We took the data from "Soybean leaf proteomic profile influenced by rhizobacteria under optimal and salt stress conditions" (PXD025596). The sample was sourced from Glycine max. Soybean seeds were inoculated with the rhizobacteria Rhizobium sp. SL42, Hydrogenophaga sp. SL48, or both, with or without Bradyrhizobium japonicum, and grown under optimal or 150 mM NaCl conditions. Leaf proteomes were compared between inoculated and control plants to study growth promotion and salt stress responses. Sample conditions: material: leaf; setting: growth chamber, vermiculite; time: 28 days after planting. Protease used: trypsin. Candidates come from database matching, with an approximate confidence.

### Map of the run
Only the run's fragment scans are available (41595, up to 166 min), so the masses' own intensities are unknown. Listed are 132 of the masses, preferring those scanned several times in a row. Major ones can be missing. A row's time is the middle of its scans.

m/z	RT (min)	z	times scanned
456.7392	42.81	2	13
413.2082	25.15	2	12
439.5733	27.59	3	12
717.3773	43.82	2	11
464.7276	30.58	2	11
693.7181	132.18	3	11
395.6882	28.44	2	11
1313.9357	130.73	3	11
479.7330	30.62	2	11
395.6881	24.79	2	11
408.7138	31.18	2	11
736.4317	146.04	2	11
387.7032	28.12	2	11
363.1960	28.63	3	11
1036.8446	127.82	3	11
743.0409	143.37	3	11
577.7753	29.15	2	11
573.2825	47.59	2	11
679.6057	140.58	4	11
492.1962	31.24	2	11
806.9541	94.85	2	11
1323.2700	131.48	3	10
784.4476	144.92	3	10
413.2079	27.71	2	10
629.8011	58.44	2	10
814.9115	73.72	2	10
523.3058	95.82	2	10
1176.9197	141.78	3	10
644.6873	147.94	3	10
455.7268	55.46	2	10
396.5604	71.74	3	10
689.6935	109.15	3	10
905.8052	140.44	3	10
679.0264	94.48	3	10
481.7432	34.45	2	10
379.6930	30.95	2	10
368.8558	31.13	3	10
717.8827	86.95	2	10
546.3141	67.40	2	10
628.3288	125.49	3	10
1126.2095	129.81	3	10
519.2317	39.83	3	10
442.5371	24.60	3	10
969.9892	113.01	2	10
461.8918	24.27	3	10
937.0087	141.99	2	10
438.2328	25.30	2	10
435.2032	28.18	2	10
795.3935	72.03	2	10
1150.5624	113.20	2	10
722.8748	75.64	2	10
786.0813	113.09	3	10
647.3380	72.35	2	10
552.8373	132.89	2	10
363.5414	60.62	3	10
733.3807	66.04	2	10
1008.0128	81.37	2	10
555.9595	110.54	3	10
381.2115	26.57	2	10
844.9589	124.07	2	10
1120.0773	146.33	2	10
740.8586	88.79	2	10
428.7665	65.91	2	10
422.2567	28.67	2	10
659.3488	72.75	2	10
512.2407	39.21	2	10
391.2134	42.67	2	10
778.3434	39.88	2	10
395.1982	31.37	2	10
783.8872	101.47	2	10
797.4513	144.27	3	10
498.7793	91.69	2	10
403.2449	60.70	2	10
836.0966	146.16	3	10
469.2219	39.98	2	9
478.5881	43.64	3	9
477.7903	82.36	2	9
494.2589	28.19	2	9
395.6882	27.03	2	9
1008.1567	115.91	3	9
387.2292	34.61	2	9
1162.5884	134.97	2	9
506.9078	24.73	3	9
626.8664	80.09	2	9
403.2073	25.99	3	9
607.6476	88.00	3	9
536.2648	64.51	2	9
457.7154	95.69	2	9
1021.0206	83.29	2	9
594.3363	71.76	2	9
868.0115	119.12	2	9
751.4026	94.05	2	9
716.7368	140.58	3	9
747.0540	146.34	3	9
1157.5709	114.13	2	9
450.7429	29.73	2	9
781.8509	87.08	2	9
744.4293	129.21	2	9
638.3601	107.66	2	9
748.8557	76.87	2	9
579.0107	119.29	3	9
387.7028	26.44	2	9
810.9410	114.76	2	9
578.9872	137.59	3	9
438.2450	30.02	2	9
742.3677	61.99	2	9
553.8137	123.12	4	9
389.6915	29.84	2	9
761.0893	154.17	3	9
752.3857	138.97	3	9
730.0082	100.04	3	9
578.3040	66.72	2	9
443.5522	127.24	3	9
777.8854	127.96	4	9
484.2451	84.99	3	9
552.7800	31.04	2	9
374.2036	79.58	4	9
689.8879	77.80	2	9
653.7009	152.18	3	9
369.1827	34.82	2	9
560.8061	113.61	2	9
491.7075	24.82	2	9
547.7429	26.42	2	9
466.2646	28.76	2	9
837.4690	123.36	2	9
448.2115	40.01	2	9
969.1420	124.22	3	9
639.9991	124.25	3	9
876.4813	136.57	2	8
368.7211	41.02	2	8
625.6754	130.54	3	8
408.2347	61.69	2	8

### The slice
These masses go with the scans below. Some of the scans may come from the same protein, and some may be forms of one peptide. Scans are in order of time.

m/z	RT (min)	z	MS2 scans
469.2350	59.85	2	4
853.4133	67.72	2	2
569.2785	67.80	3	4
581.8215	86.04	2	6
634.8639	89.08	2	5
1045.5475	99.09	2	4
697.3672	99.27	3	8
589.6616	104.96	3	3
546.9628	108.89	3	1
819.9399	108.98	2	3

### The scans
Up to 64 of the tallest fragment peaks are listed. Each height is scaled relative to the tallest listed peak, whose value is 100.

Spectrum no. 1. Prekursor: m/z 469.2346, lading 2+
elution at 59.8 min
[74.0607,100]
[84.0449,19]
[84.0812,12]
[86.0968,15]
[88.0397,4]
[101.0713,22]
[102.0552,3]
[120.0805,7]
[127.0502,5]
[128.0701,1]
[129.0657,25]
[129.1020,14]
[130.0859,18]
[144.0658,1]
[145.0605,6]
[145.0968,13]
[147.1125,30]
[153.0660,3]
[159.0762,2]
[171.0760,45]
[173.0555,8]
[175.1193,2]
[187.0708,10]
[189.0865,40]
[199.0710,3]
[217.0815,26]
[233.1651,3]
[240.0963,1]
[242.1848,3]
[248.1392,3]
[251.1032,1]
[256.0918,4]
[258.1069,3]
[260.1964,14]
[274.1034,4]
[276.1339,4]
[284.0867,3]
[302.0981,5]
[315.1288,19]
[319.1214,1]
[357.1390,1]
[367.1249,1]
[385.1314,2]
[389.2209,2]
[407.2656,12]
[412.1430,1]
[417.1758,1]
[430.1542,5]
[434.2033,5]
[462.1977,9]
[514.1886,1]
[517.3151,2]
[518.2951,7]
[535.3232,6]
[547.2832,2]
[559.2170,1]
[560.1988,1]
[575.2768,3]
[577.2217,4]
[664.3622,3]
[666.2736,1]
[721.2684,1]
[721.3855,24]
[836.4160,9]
Labelled peaks: {"a1": 74.0607, "E-18 immonium": 84.0449, "K-17 immonium": 84.0812, "L/I immonium": 86.0968, "D immonium": 88.0397, "Q immonium": 101.0713, "E immonium": 102.0552, "F immonium": 120.0805, "y1-18": 129.1020, "y1-17": 130.0859, "int DG-28": 145.0605, "y1": 147.1125, "int GE-28": 159.0762, "int DG": 173.0555, "int GE": 187.0708, "a2": 189.0865, "b2-18": 199.0710, "b2": 217.0815, "int EQ-18": 240.0963, "y2-18": 242.1848, "int QF-28": 248.1392, "b3-18": 256.0918, "int EQ": 258.1069, "y2": 260.1964, "b3": 274.1034, "int QF": 276.1339, "int DGE-18": 284.0867, "int DGE": 302.0981, "int GEQ": 315.1288, "b4-18": 385.1314, "int QFL": 389.2209, "y3": 407.2656, "int DGEQ": 430.1542, "int GEQF": 462.1977, "y4-18": 517.3151, "y4-17": 518.2951, "y4": 535.3232, "y5": 664.3622, "y6": 721.3855, "y7": 836.4160}
ID: TDGEQFLK, 99%
From: Linoleate 9S-lipoxygenase-4 (LOX1.5, P38417)

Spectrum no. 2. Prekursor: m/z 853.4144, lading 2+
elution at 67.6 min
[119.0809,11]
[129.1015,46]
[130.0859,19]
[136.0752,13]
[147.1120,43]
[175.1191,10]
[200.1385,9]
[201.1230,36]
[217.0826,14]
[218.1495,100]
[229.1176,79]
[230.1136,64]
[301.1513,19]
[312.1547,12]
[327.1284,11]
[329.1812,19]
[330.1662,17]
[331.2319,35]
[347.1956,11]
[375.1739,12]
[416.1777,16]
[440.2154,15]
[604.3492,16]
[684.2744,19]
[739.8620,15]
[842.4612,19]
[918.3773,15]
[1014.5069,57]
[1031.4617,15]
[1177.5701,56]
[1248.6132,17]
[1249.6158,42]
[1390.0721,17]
Labelled peaks: {"y1-18": 129.1015, "y1-17": 130.0859, "Y immonium": 136.0752, "y1": 147.1120, "y2-18": 200.1385, "a2": 201.1230, "int DT": 217.0826, "y2": 218.1495, "b2": 229.1176, "int TQ": 230.1136, "int TQA": 301.1513, "b3-18": 312.1547, "b3": 330.1662, "y3": 331.2319, "int DTQA": 416.1777, "b4-18": 440.2154, "y5": 604.3492, "y7": 842.4612, "y9": 1014.5069, "y10": 1177.5701, "y11": 1248.6132}
ID: LDTQAYGDHTC(+57.02)IIAK, 99%
From: Linoleate 9S-lipoxygenase-4 (LOX1.5, P38417)

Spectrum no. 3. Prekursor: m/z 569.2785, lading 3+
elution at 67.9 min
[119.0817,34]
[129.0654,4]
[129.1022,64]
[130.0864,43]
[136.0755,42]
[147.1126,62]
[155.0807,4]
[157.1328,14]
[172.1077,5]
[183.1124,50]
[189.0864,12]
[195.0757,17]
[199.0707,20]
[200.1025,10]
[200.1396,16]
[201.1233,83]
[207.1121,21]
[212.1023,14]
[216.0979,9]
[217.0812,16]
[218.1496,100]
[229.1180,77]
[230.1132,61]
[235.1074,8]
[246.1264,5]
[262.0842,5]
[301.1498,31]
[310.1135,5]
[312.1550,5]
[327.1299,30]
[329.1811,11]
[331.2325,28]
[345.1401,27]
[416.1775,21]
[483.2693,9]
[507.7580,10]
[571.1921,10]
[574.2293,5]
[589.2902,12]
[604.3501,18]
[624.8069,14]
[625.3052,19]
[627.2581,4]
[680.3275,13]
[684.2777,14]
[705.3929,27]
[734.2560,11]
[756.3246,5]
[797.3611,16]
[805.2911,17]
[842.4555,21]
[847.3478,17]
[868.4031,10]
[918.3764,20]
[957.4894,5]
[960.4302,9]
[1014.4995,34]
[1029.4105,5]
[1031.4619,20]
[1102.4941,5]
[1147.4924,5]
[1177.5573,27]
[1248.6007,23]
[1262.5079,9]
The same neutral mass as scan 2, at another charge and at about the same time. Shared peaks include scan 2's y1, y2, y3, y5, y7, y9, y10 and y11.
Labelled peaks: {"y1-18": 129.1022, "y1-17": 130.0864, "Y immonium": 136.0755, "y1": 147.1126, "int QA-28": 172.1077, "int DT-28": 189.0864, "int DT-18": 199.0707, "int QA": 200.1025, "y2-18": 200.1396, "a2": 201.1233, "int AY-28": 207.1121, "int TQ-18": 212.1023, "int DT": 217.0812, "y2": 218.1496, "b2": 229.1180, "int TQ": 230.1132, "int AY": 235.1074, "int TC(+57.02)": 262.0842, "int TQA": 301.1498, "int GDH": 310.1135, "b3-18": 312.1550, "int DTQ-18": 327.1299, "y3": 331.2325, "int DTQ": 345.1401, "int DTQA": 416.1775, "y9^2": 507.7580, "y10^2": 589.2902, "y5": 604.3501, "y11^2": 624.8069, "y11^2 iso1": 625.3052, "y12-17^2": 680.3275, "y6": 705.3929, "y7": 842.4555, "b8-17": 847.3478, "y8": 957.4894, "y9": 1014.4995, "b10": 1102.4941, "y10": 1177.5573, "y11": 1248.6007, "b11": 1262.5079}
ID: LDTQAYGDHTC(+57.02)IIAK, 99%
From: Linoleate 9S-lipoxygenase-4 (LOX1.5, P38417)

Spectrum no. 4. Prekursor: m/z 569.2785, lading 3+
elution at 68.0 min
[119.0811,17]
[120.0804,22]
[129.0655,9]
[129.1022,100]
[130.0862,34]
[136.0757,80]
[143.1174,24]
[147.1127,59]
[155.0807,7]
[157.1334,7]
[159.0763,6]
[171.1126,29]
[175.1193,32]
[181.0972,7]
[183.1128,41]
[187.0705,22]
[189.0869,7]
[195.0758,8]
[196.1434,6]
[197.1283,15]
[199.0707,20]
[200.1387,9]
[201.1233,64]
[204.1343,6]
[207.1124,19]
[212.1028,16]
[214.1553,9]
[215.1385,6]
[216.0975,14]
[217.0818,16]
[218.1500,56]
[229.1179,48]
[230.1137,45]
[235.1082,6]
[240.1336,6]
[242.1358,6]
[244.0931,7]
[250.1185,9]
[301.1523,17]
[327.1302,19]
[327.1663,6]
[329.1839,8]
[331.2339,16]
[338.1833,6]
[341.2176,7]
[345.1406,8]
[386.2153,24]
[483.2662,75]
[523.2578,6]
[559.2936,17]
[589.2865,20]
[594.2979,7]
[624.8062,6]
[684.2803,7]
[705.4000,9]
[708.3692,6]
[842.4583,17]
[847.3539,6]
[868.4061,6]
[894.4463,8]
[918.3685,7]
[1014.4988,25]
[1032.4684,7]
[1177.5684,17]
The same precursor as scan 3 and at about the same time. Shared peaks include scan 3's y2, y3, y6, y7, y9, y10, y10^2 and y11^2.
Labelled peaks: {"y1-18": 129.1022, "y1-17": 130.0862, "Y immonium": 136.0757, "y1": 147.1127, "y2-18": 200.1387, "a2": 201.1233, "y2": 218.1500, "b2": 229.1179, "int TQA": 301.1523, "int DTQ-18": 327.1302, "y3": 331.2339, "int DTQ": 345.1406, "y10^2": 589.2865, "y11^2": 624.8062, "y6": 705.4000, "y7": 842.4583, "b8-17": 847.3539, "y9": 1014.4988, "y10": 1177.5684}
ID: LDTQAYGDHTC(+57.02)IIAK, 99%
From: Linoleate 9S-lipoxygenase-4 (LOX1.5, P38417)

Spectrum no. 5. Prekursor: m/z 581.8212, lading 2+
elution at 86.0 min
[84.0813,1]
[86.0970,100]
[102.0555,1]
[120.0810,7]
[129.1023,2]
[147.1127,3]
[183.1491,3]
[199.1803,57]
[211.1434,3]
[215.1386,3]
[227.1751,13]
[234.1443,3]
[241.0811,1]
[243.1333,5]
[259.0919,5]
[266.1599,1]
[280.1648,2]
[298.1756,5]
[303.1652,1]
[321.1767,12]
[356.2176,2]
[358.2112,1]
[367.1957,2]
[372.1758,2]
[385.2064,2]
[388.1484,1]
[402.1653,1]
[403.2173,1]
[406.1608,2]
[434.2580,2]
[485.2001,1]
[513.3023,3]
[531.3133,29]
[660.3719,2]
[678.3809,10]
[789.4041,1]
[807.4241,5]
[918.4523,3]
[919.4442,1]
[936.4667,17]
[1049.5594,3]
Labelled peaks: {"K-17 immonium": 84.0813, "L/I immonium": 86.0970, "E immonium": 102.0555, "F immonium": 120.0810, "y1-18": 129.1023, "y1": 147.1127, "int PL-28": 183.1491, "a2": 199.1803, "int PL": 211.1434, "int IE-28": 215.1386, "b2": 227.1751, "y2": 234.1443, "int EE-18": 241.0811, "int IE": 243.1333, "int EE": 259.0919, "y5^2": 266.1599, "int PLS-18": 280.1648, "int PLS": 298.1756, "y3-18": 303.1652, "y3": 321.1767, "b3": 356.2176, "int FPL": 358.2112, "int IEE": 372.1758, "int PLSS": 385.2064, "int EEF-18": 388.1484, "int EEF": 406.1608, "y4": 434.2580, "y5-18": 513.3023, "y5": 531.3133, "y6-18": 660.3719, "y6": 678.3809, "y7": 807.4241, "y8-18": 918.4523, "y8-17": 919.4442, "y8": 936.4667, "y9": 1049.5594}
ID: IIEEFPLSSK, 99%
From: Linoleate 9S-lipoxygenase-4 (LOX1.5, P38417)

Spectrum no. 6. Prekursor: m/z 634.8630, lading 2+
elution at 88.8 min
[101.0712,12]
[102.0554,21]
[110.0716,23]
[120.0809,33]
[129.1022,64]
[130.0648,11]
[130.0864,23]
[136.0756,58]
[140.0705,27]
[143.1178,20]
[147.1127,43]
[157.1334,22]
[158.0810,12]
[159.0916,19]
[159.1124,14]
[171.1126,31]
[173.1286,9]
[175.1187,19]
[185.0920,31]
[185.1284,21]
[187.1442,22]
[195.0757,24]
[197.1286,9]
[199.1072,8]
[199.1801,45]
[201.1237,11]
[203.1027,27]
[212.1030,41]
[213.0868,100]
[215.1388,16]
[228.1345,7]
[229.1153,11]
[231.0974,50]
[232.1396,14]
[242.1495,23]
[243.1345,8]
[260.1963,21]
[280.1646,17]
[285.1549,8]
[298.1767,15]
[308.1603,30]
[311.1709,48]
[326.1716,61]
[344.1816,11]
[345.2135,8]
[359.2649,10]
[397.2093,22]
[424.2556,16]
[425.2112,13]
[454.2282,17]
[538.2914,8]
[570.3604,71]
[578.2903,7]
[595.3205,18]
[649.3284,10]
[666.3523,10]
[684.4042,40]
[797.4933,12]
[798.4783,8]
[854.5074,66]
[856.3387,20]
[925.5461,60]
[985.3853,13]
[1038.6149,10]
Labelled peaks: {"a1": 102.0554, "y1-18": 129.1022, "y1-17": 130.0864, "int GL-28": 143.1178, "y1": 147.1127, "int IA-28": 157.1334, "int GL": 171.1126, "int IA": 185.1284, "int TI-28": 187.1442, "int TI-18": 197.1286, "a2": 203.1027, "int NP": 212.1030, "b2-18": 213.0868, "int TI": 215.1388, "int LN": 228.1345, "b2": 231.0974, "int IAG": 242.1495, "y2": 260.1963, "int GLN": 285.1549, "int PNV": 311.1709, "b3-18": 326.1716, "b3": 344.1816, "y3": 359.2649, "b4-18": 397.2093, "int PNVI": 424.2556, "int NPNV": 425.2112, "b5-18": 454.2282, "y5": 570.3604, "y6": 684.4042, "y7": 797.4933, "y8": 854.5074, "y9": 925.5461}
ID: ETIAGLNPNVIK, 99%
From: Linoleate 9S-lipoxygenase-4 (LOX1.5, P38417)

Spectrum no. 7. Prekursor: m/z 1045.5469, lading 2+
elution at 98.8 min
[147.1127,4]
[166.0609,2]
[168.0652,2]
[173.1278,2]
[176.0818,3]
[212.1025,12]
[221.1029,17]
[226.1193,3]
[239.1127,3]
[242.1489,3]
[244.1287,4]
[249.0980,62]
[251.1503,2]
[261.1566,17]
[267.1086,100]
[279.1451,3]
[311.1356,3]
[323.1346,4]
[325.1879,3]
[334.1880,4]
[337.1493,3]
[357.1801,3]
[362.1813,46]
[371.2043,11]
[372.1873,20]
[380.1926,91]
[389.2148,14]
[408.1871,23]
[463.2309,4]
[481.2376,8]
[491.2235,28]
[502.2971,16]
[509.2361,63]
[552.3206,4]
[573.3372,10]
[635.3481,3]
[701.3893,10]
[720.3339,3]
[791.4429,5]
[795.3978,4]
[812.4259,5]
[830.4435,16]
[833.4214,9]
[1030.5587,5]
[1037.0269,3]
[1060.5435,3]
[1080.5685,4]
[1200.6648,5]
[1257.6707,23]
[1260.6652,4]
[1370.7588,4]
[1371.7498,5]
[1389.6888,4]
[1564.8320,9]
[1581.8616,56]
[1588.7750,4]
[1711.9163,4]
Labelled peaks: {"y1": 147.1127, "int PN": 212.1025, "a2": 239.1127, "int IQ": 242.1489, "y2-17": 244.1287, "b2-18": 249.0980, "int HL": 251.1503, "y2": 261.1566, "b2": 267.1086, "int PNL": 325.1879, "int VEQ": 357.1801, "b3-18": 362.1813, "y3-18": 371.2043, "y3-17": 372.1873, "b3": 380.1926, "y3": 389.2148, "a4": 481.2376, "b4-18": 491.2235, "y4": 502.2971, "b4": 509.2361, "y5": 573.3372, "y6": 701.3893, "b6": 720.3339, "y15^2": 791.4429, "y7-18": 812.4259, "y7": 830.4435, "b7": 833.4214, "y9": 1030.5587, "precursor-17^2": 1037.0269, "b10": 1060.5435, "y11": 1200.6648, "y12": 1257.6707, "b12": 1260.6652, "y13": 1370.7588, "b13": 1389.6888, "y15-17": 1564.8320, "y15": 1581.8616, "b15": 1588.7750}
ID: EHLEPNLGGLTVEQAIQNK, 99%
From: Linoleate 9S-lipoxygenase-4 (LOX1.5, P38417)

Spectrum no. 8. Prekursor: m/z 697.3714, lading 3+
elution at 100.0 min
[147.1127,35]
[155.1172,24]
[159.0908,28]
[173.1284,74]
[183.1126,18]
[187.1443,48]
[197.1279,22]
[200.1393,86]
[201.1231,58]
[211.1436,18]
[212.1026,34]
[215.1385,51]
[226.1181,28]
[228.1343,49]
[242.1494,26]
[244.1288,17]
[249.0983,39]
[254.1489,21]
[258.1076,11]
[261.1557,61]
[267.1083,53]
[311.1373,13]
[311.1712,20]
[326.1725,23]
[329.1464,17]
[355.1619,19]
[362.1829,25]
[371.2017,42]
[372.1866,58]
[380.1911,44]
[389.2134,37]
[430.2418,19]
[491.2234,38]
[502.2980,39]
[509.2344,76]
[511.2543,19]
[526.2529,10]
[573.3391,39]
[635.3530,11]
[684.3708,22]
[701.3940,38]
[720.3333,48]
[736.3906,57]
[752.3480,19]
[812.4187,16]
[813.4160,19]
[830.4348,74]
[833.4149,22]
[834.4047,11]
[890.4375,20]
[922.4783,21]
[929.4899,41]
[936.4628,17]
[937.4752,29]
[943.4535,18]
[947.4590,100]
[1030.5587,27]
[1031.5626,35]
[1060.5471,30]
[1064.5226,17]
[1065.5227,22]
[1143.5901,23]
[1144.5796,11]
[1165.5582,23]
Same neutral mass as scan 7, at another charge. The peaks in common include scan 7's y1, y2, y3, y4, y5, y6, y7 and y9.
Labelled peaks: {"y1": 147.1127, "int TV-28": 173.1284, "int TV-18": 183.1126, "int LT-28": 187.1443, "int LT-18": 197.1279, "int NL-28": 200.1393, "int TV": 201.1231, "int PN": 212.1026, "int LT": 215.1385, "int NL": 228.1343, "int IQ": 242.1494, "y2-17": 244.1288, "b2-18": 249.0983, "int EQ": 258.1076, "y2": 261.1557, "b2": 267.1083, "int EQA-18": 311.1373, "int EQA": 329.1464, "b3-18": 362.1829, "y3-18": 371.2017, "y3-17": 372.1866, "b3": 380.1911, "y3": 389.2134, "b4-18": 491.2234, "y4": 502.2980, "b4": 509.2344, "y5": 573.3391, "y6-17": 684.3708, "y6": 701.3940, "b6": 720.3333, "y7-18": 812.4187, "y7-17": 813.4160, "y7": 830.4348, "b7": 833.4149, "b8": 890.4375, "b9": 947.4590, "y9": 1030.5587, "b10": 1060.5471, "b11-18": 1143.5901}
ID: EHLEPNLGGLTVEQAIQNK, 90%
From: Linoleate 9S-lipoxygenase-4 (LOX1.5, P38417)

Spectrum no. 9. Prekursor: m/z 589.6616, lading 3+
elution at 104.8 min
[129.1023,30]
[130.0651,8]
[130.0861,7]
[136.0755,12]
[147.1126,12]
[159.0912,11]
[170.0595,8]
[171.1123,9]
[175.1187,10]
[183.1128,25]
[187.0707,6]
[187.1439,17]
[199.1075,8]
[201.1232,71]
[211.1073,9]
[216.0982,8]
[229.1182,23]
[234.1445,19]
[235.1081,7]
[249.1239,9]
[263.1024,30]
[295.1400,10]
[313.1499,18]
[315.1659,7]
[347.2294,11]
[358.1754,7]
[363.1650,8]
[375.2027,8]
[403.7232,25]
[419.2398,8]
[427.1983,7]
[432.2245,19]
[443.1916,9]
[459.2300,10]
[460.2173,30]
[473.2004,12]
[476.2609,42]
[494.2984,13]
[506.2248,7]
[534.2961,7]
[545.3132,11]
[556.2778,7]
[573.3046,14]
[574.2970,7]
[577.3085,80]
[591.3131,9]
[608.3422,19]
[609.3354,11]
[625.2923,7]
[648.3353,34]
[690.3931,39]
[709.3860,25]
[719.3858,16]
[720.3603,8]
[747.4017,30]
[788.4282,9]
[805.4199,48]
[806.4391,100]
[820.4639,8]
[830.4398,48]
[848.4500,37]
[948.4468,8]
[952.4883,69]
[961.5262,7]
Labelled peaks: {"y1-18": 129.1023, "y1-17": 130.0861, "Y immonium": 136.0755, "y1": 147.1126, "y2": 234.1445, "int PTN-18": 295.1400, "int PTN": 313.1499, "int GGVT": 315.1659, "y3": 347.2294, "int TNF": 363.1650, "int NFL": 375.2027, "y7^2": 403.7232, "int PTNF": 460.2173, "y4": 494.2984, "b4": 534.2961, "b5-18": 573.3046, "b5": 591.3131, "y5": 608.3422, "b6": 648.3353, "y6": 709.3860, "b7": 747.4017, "y7-18": 788.4282, "y7": 806.4391, "b8-18": 830.4398, "b8": 848.4500, "b9": 961.5262}
ID: KLYEGGVTLPTNFLSK, 99%
From: Linoleate 9S-lipoxygenase-4 (LOX1.5, P38417)

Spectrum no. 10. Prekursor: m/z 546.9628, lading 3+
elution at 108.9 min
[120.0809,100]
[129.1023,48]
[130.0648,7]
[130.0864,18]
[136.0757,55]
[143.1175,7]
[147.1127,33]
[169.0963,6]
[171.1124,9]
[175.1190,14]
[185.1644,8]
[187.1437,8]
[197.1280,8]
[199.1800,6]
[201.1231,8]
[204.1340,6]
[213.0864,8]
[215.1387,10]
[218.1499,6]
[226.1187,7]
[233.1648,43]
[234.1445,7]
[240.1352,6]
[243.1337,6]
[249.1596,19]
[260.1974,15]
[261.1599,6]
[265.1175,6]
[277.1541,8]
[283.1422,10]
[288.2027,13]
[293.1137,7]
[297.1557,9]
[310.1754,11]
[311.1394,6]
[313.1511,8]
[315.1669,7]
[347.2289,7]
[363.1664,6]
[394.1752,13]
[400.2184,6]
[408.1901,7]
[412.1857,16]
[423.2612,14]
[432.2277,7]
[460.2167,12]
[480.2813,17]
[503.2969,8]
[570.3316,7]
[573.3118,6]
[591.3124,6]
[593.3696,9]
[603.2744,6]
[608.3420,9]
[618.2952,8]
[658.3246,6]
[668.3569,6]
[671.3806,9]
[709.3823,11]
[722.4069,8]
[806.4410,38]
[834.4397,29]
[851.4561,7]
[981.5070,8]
Compared with scan 9, the neutral mass is about 128.10 Da lighter. The peaks in common include scan 9's y1, y2, y3, y5, y6 and y7.
Labelled peaks: {"F immonium": 120.0809, "y1-18": 129.1023, "y1-17": 130.0864, "Y immonium": 136.0757, "y1": 147.1127, "y2": 234.1445, "a2": 249.1596, "b2": 277.1541, "int PTN": 313.1511, "int GGVT": 315.1669, "y3": 347.2289, "int TNF": 363.1664, "int PTNF": 460.2167, "y5-17": 591.3124, "y5": 608.3420, "y6": 709.3823, "y7": 806.4410}
ID: LYEGGVTLPTNFLSK, 99%
From: Linoleate 9S-lipoxygenase-4 (LOX1.5, P38417)
Probable co-eluting peptide: LFYTFYLK [z=2] - y2 260.1974, b2 261.1599, y3 423.2612, y4 570.3316, y5 671.3806, y6 834.4397, y7 981.5070

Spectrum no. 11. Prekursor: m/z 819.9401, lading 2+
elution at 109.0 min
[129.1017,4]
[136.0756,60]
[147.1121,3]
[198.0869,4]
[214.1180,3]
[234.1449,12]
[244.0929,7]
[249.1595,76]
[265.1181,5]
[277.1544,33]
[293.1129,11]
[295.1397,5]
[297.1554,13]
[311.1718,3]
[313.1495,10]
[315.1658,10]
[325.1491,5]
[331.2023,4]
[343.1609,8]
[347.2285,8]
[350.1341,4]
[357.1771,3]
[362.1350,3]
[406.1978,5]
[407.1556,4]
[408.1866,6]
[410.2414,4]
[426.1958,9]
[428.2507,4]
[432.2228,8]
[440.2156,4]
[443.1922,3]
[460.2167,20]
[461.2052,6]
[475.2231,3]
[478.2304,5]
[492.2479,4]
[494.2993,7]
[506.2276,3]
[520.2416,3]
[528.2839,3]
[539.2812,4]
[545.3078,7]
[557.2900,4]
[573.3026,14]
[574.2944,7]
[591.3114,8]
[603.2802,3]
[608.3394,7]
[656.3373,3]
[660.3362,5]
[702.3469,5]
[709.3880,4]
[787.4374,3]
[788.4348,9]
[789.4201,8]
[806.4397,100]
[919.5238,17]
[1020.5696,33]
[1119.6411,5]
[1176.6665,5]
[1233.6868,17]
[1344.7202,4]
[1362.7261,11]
Same neutral mass as scan 10, in a different charge state and at about the same time. Shared peaks include that scan's b2, y1, y2, y3, y5, y6 and y7.
Labelled peaks: {"y1-18": 129.1017, "Y immonium": 136.0756, "y1": 147.1121, "int GGV": 214.1180, "y2": 234.1449, "int EGG": 244.0929, "a2": 249.1595, "int YE-28": 265.1181, "b2": 277.1544, "int YE": 293.1129, "int PTN-18": 295.1397, "int PTN": 313.1495, "int GGVT": 315.1658, "int EGGV": 343.1609, "y3": 347.2285, "int YEG": 350.1341, "b3": 406.1978, "int YEGG": 407.1556, "int PTNF": 460.2167, "a5": 492.2479, "y4": 494.2993, "b5": 520.2416, "int PTNFL": 573.3026, "y5-17": 591.3114, "y5": 608.3394, "int PTNFLS": 660.3362, "b7-18": 702.3469, "y6": 709.3880, "y7-18": 788.4348, "y7-17": 789.4201, "y7": 806.4397, "y8": 919.5238, "y9": 1020.5696, "y10": 1119.6411, "y11": 1176.6665, "y12": 1233.6868, "y13-18": 1344.7202, "y13": 1362.7261}
ID: LYEGGVTLPTNFLSK, 99%
From: Linoleate 9S-lipoxygenase-4 (LOX1.5, P38417)

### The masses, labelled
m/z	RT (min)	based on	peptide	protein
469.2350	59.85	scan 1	TDGEQFLK	LOX1.5
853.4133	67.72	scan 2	LDTQAYGDHTC(+57.02)IIAK	LOX1.5
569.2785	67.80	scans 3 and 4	LDTQAYGDHTC(+57.02)IIAK	LOX1.5
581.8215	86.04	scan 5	IIEEFPLSSK	LOX1.5
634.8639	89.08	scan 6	ETIAGLNPNVIK	LOX1.5
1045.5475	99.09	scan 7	EHLEPNLGGLTVEQAIQNK	LOX1.5
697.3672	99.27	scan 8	EHLEPNLGGLTVEQAIQNK	LOX1.5
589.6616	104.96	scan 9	KLYEGGVTLPTNFLSK	LOX1.5
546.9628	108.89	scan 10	LYEGGVTLPTNFLSK	LOX1.5
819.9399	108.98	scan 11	LYEGGVTLPTNFLSK	LOX1.5

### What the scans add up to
- Scans 1, 2, 3, 4, 5, 6, 7, 8, 9, 10 and 11: 7 peptides of Linoleate 9S-lipoxygenase-4 (LOX1.5, P38417). These scans cover residues 304-319, 332-339 and 362-417 of its 853 residues.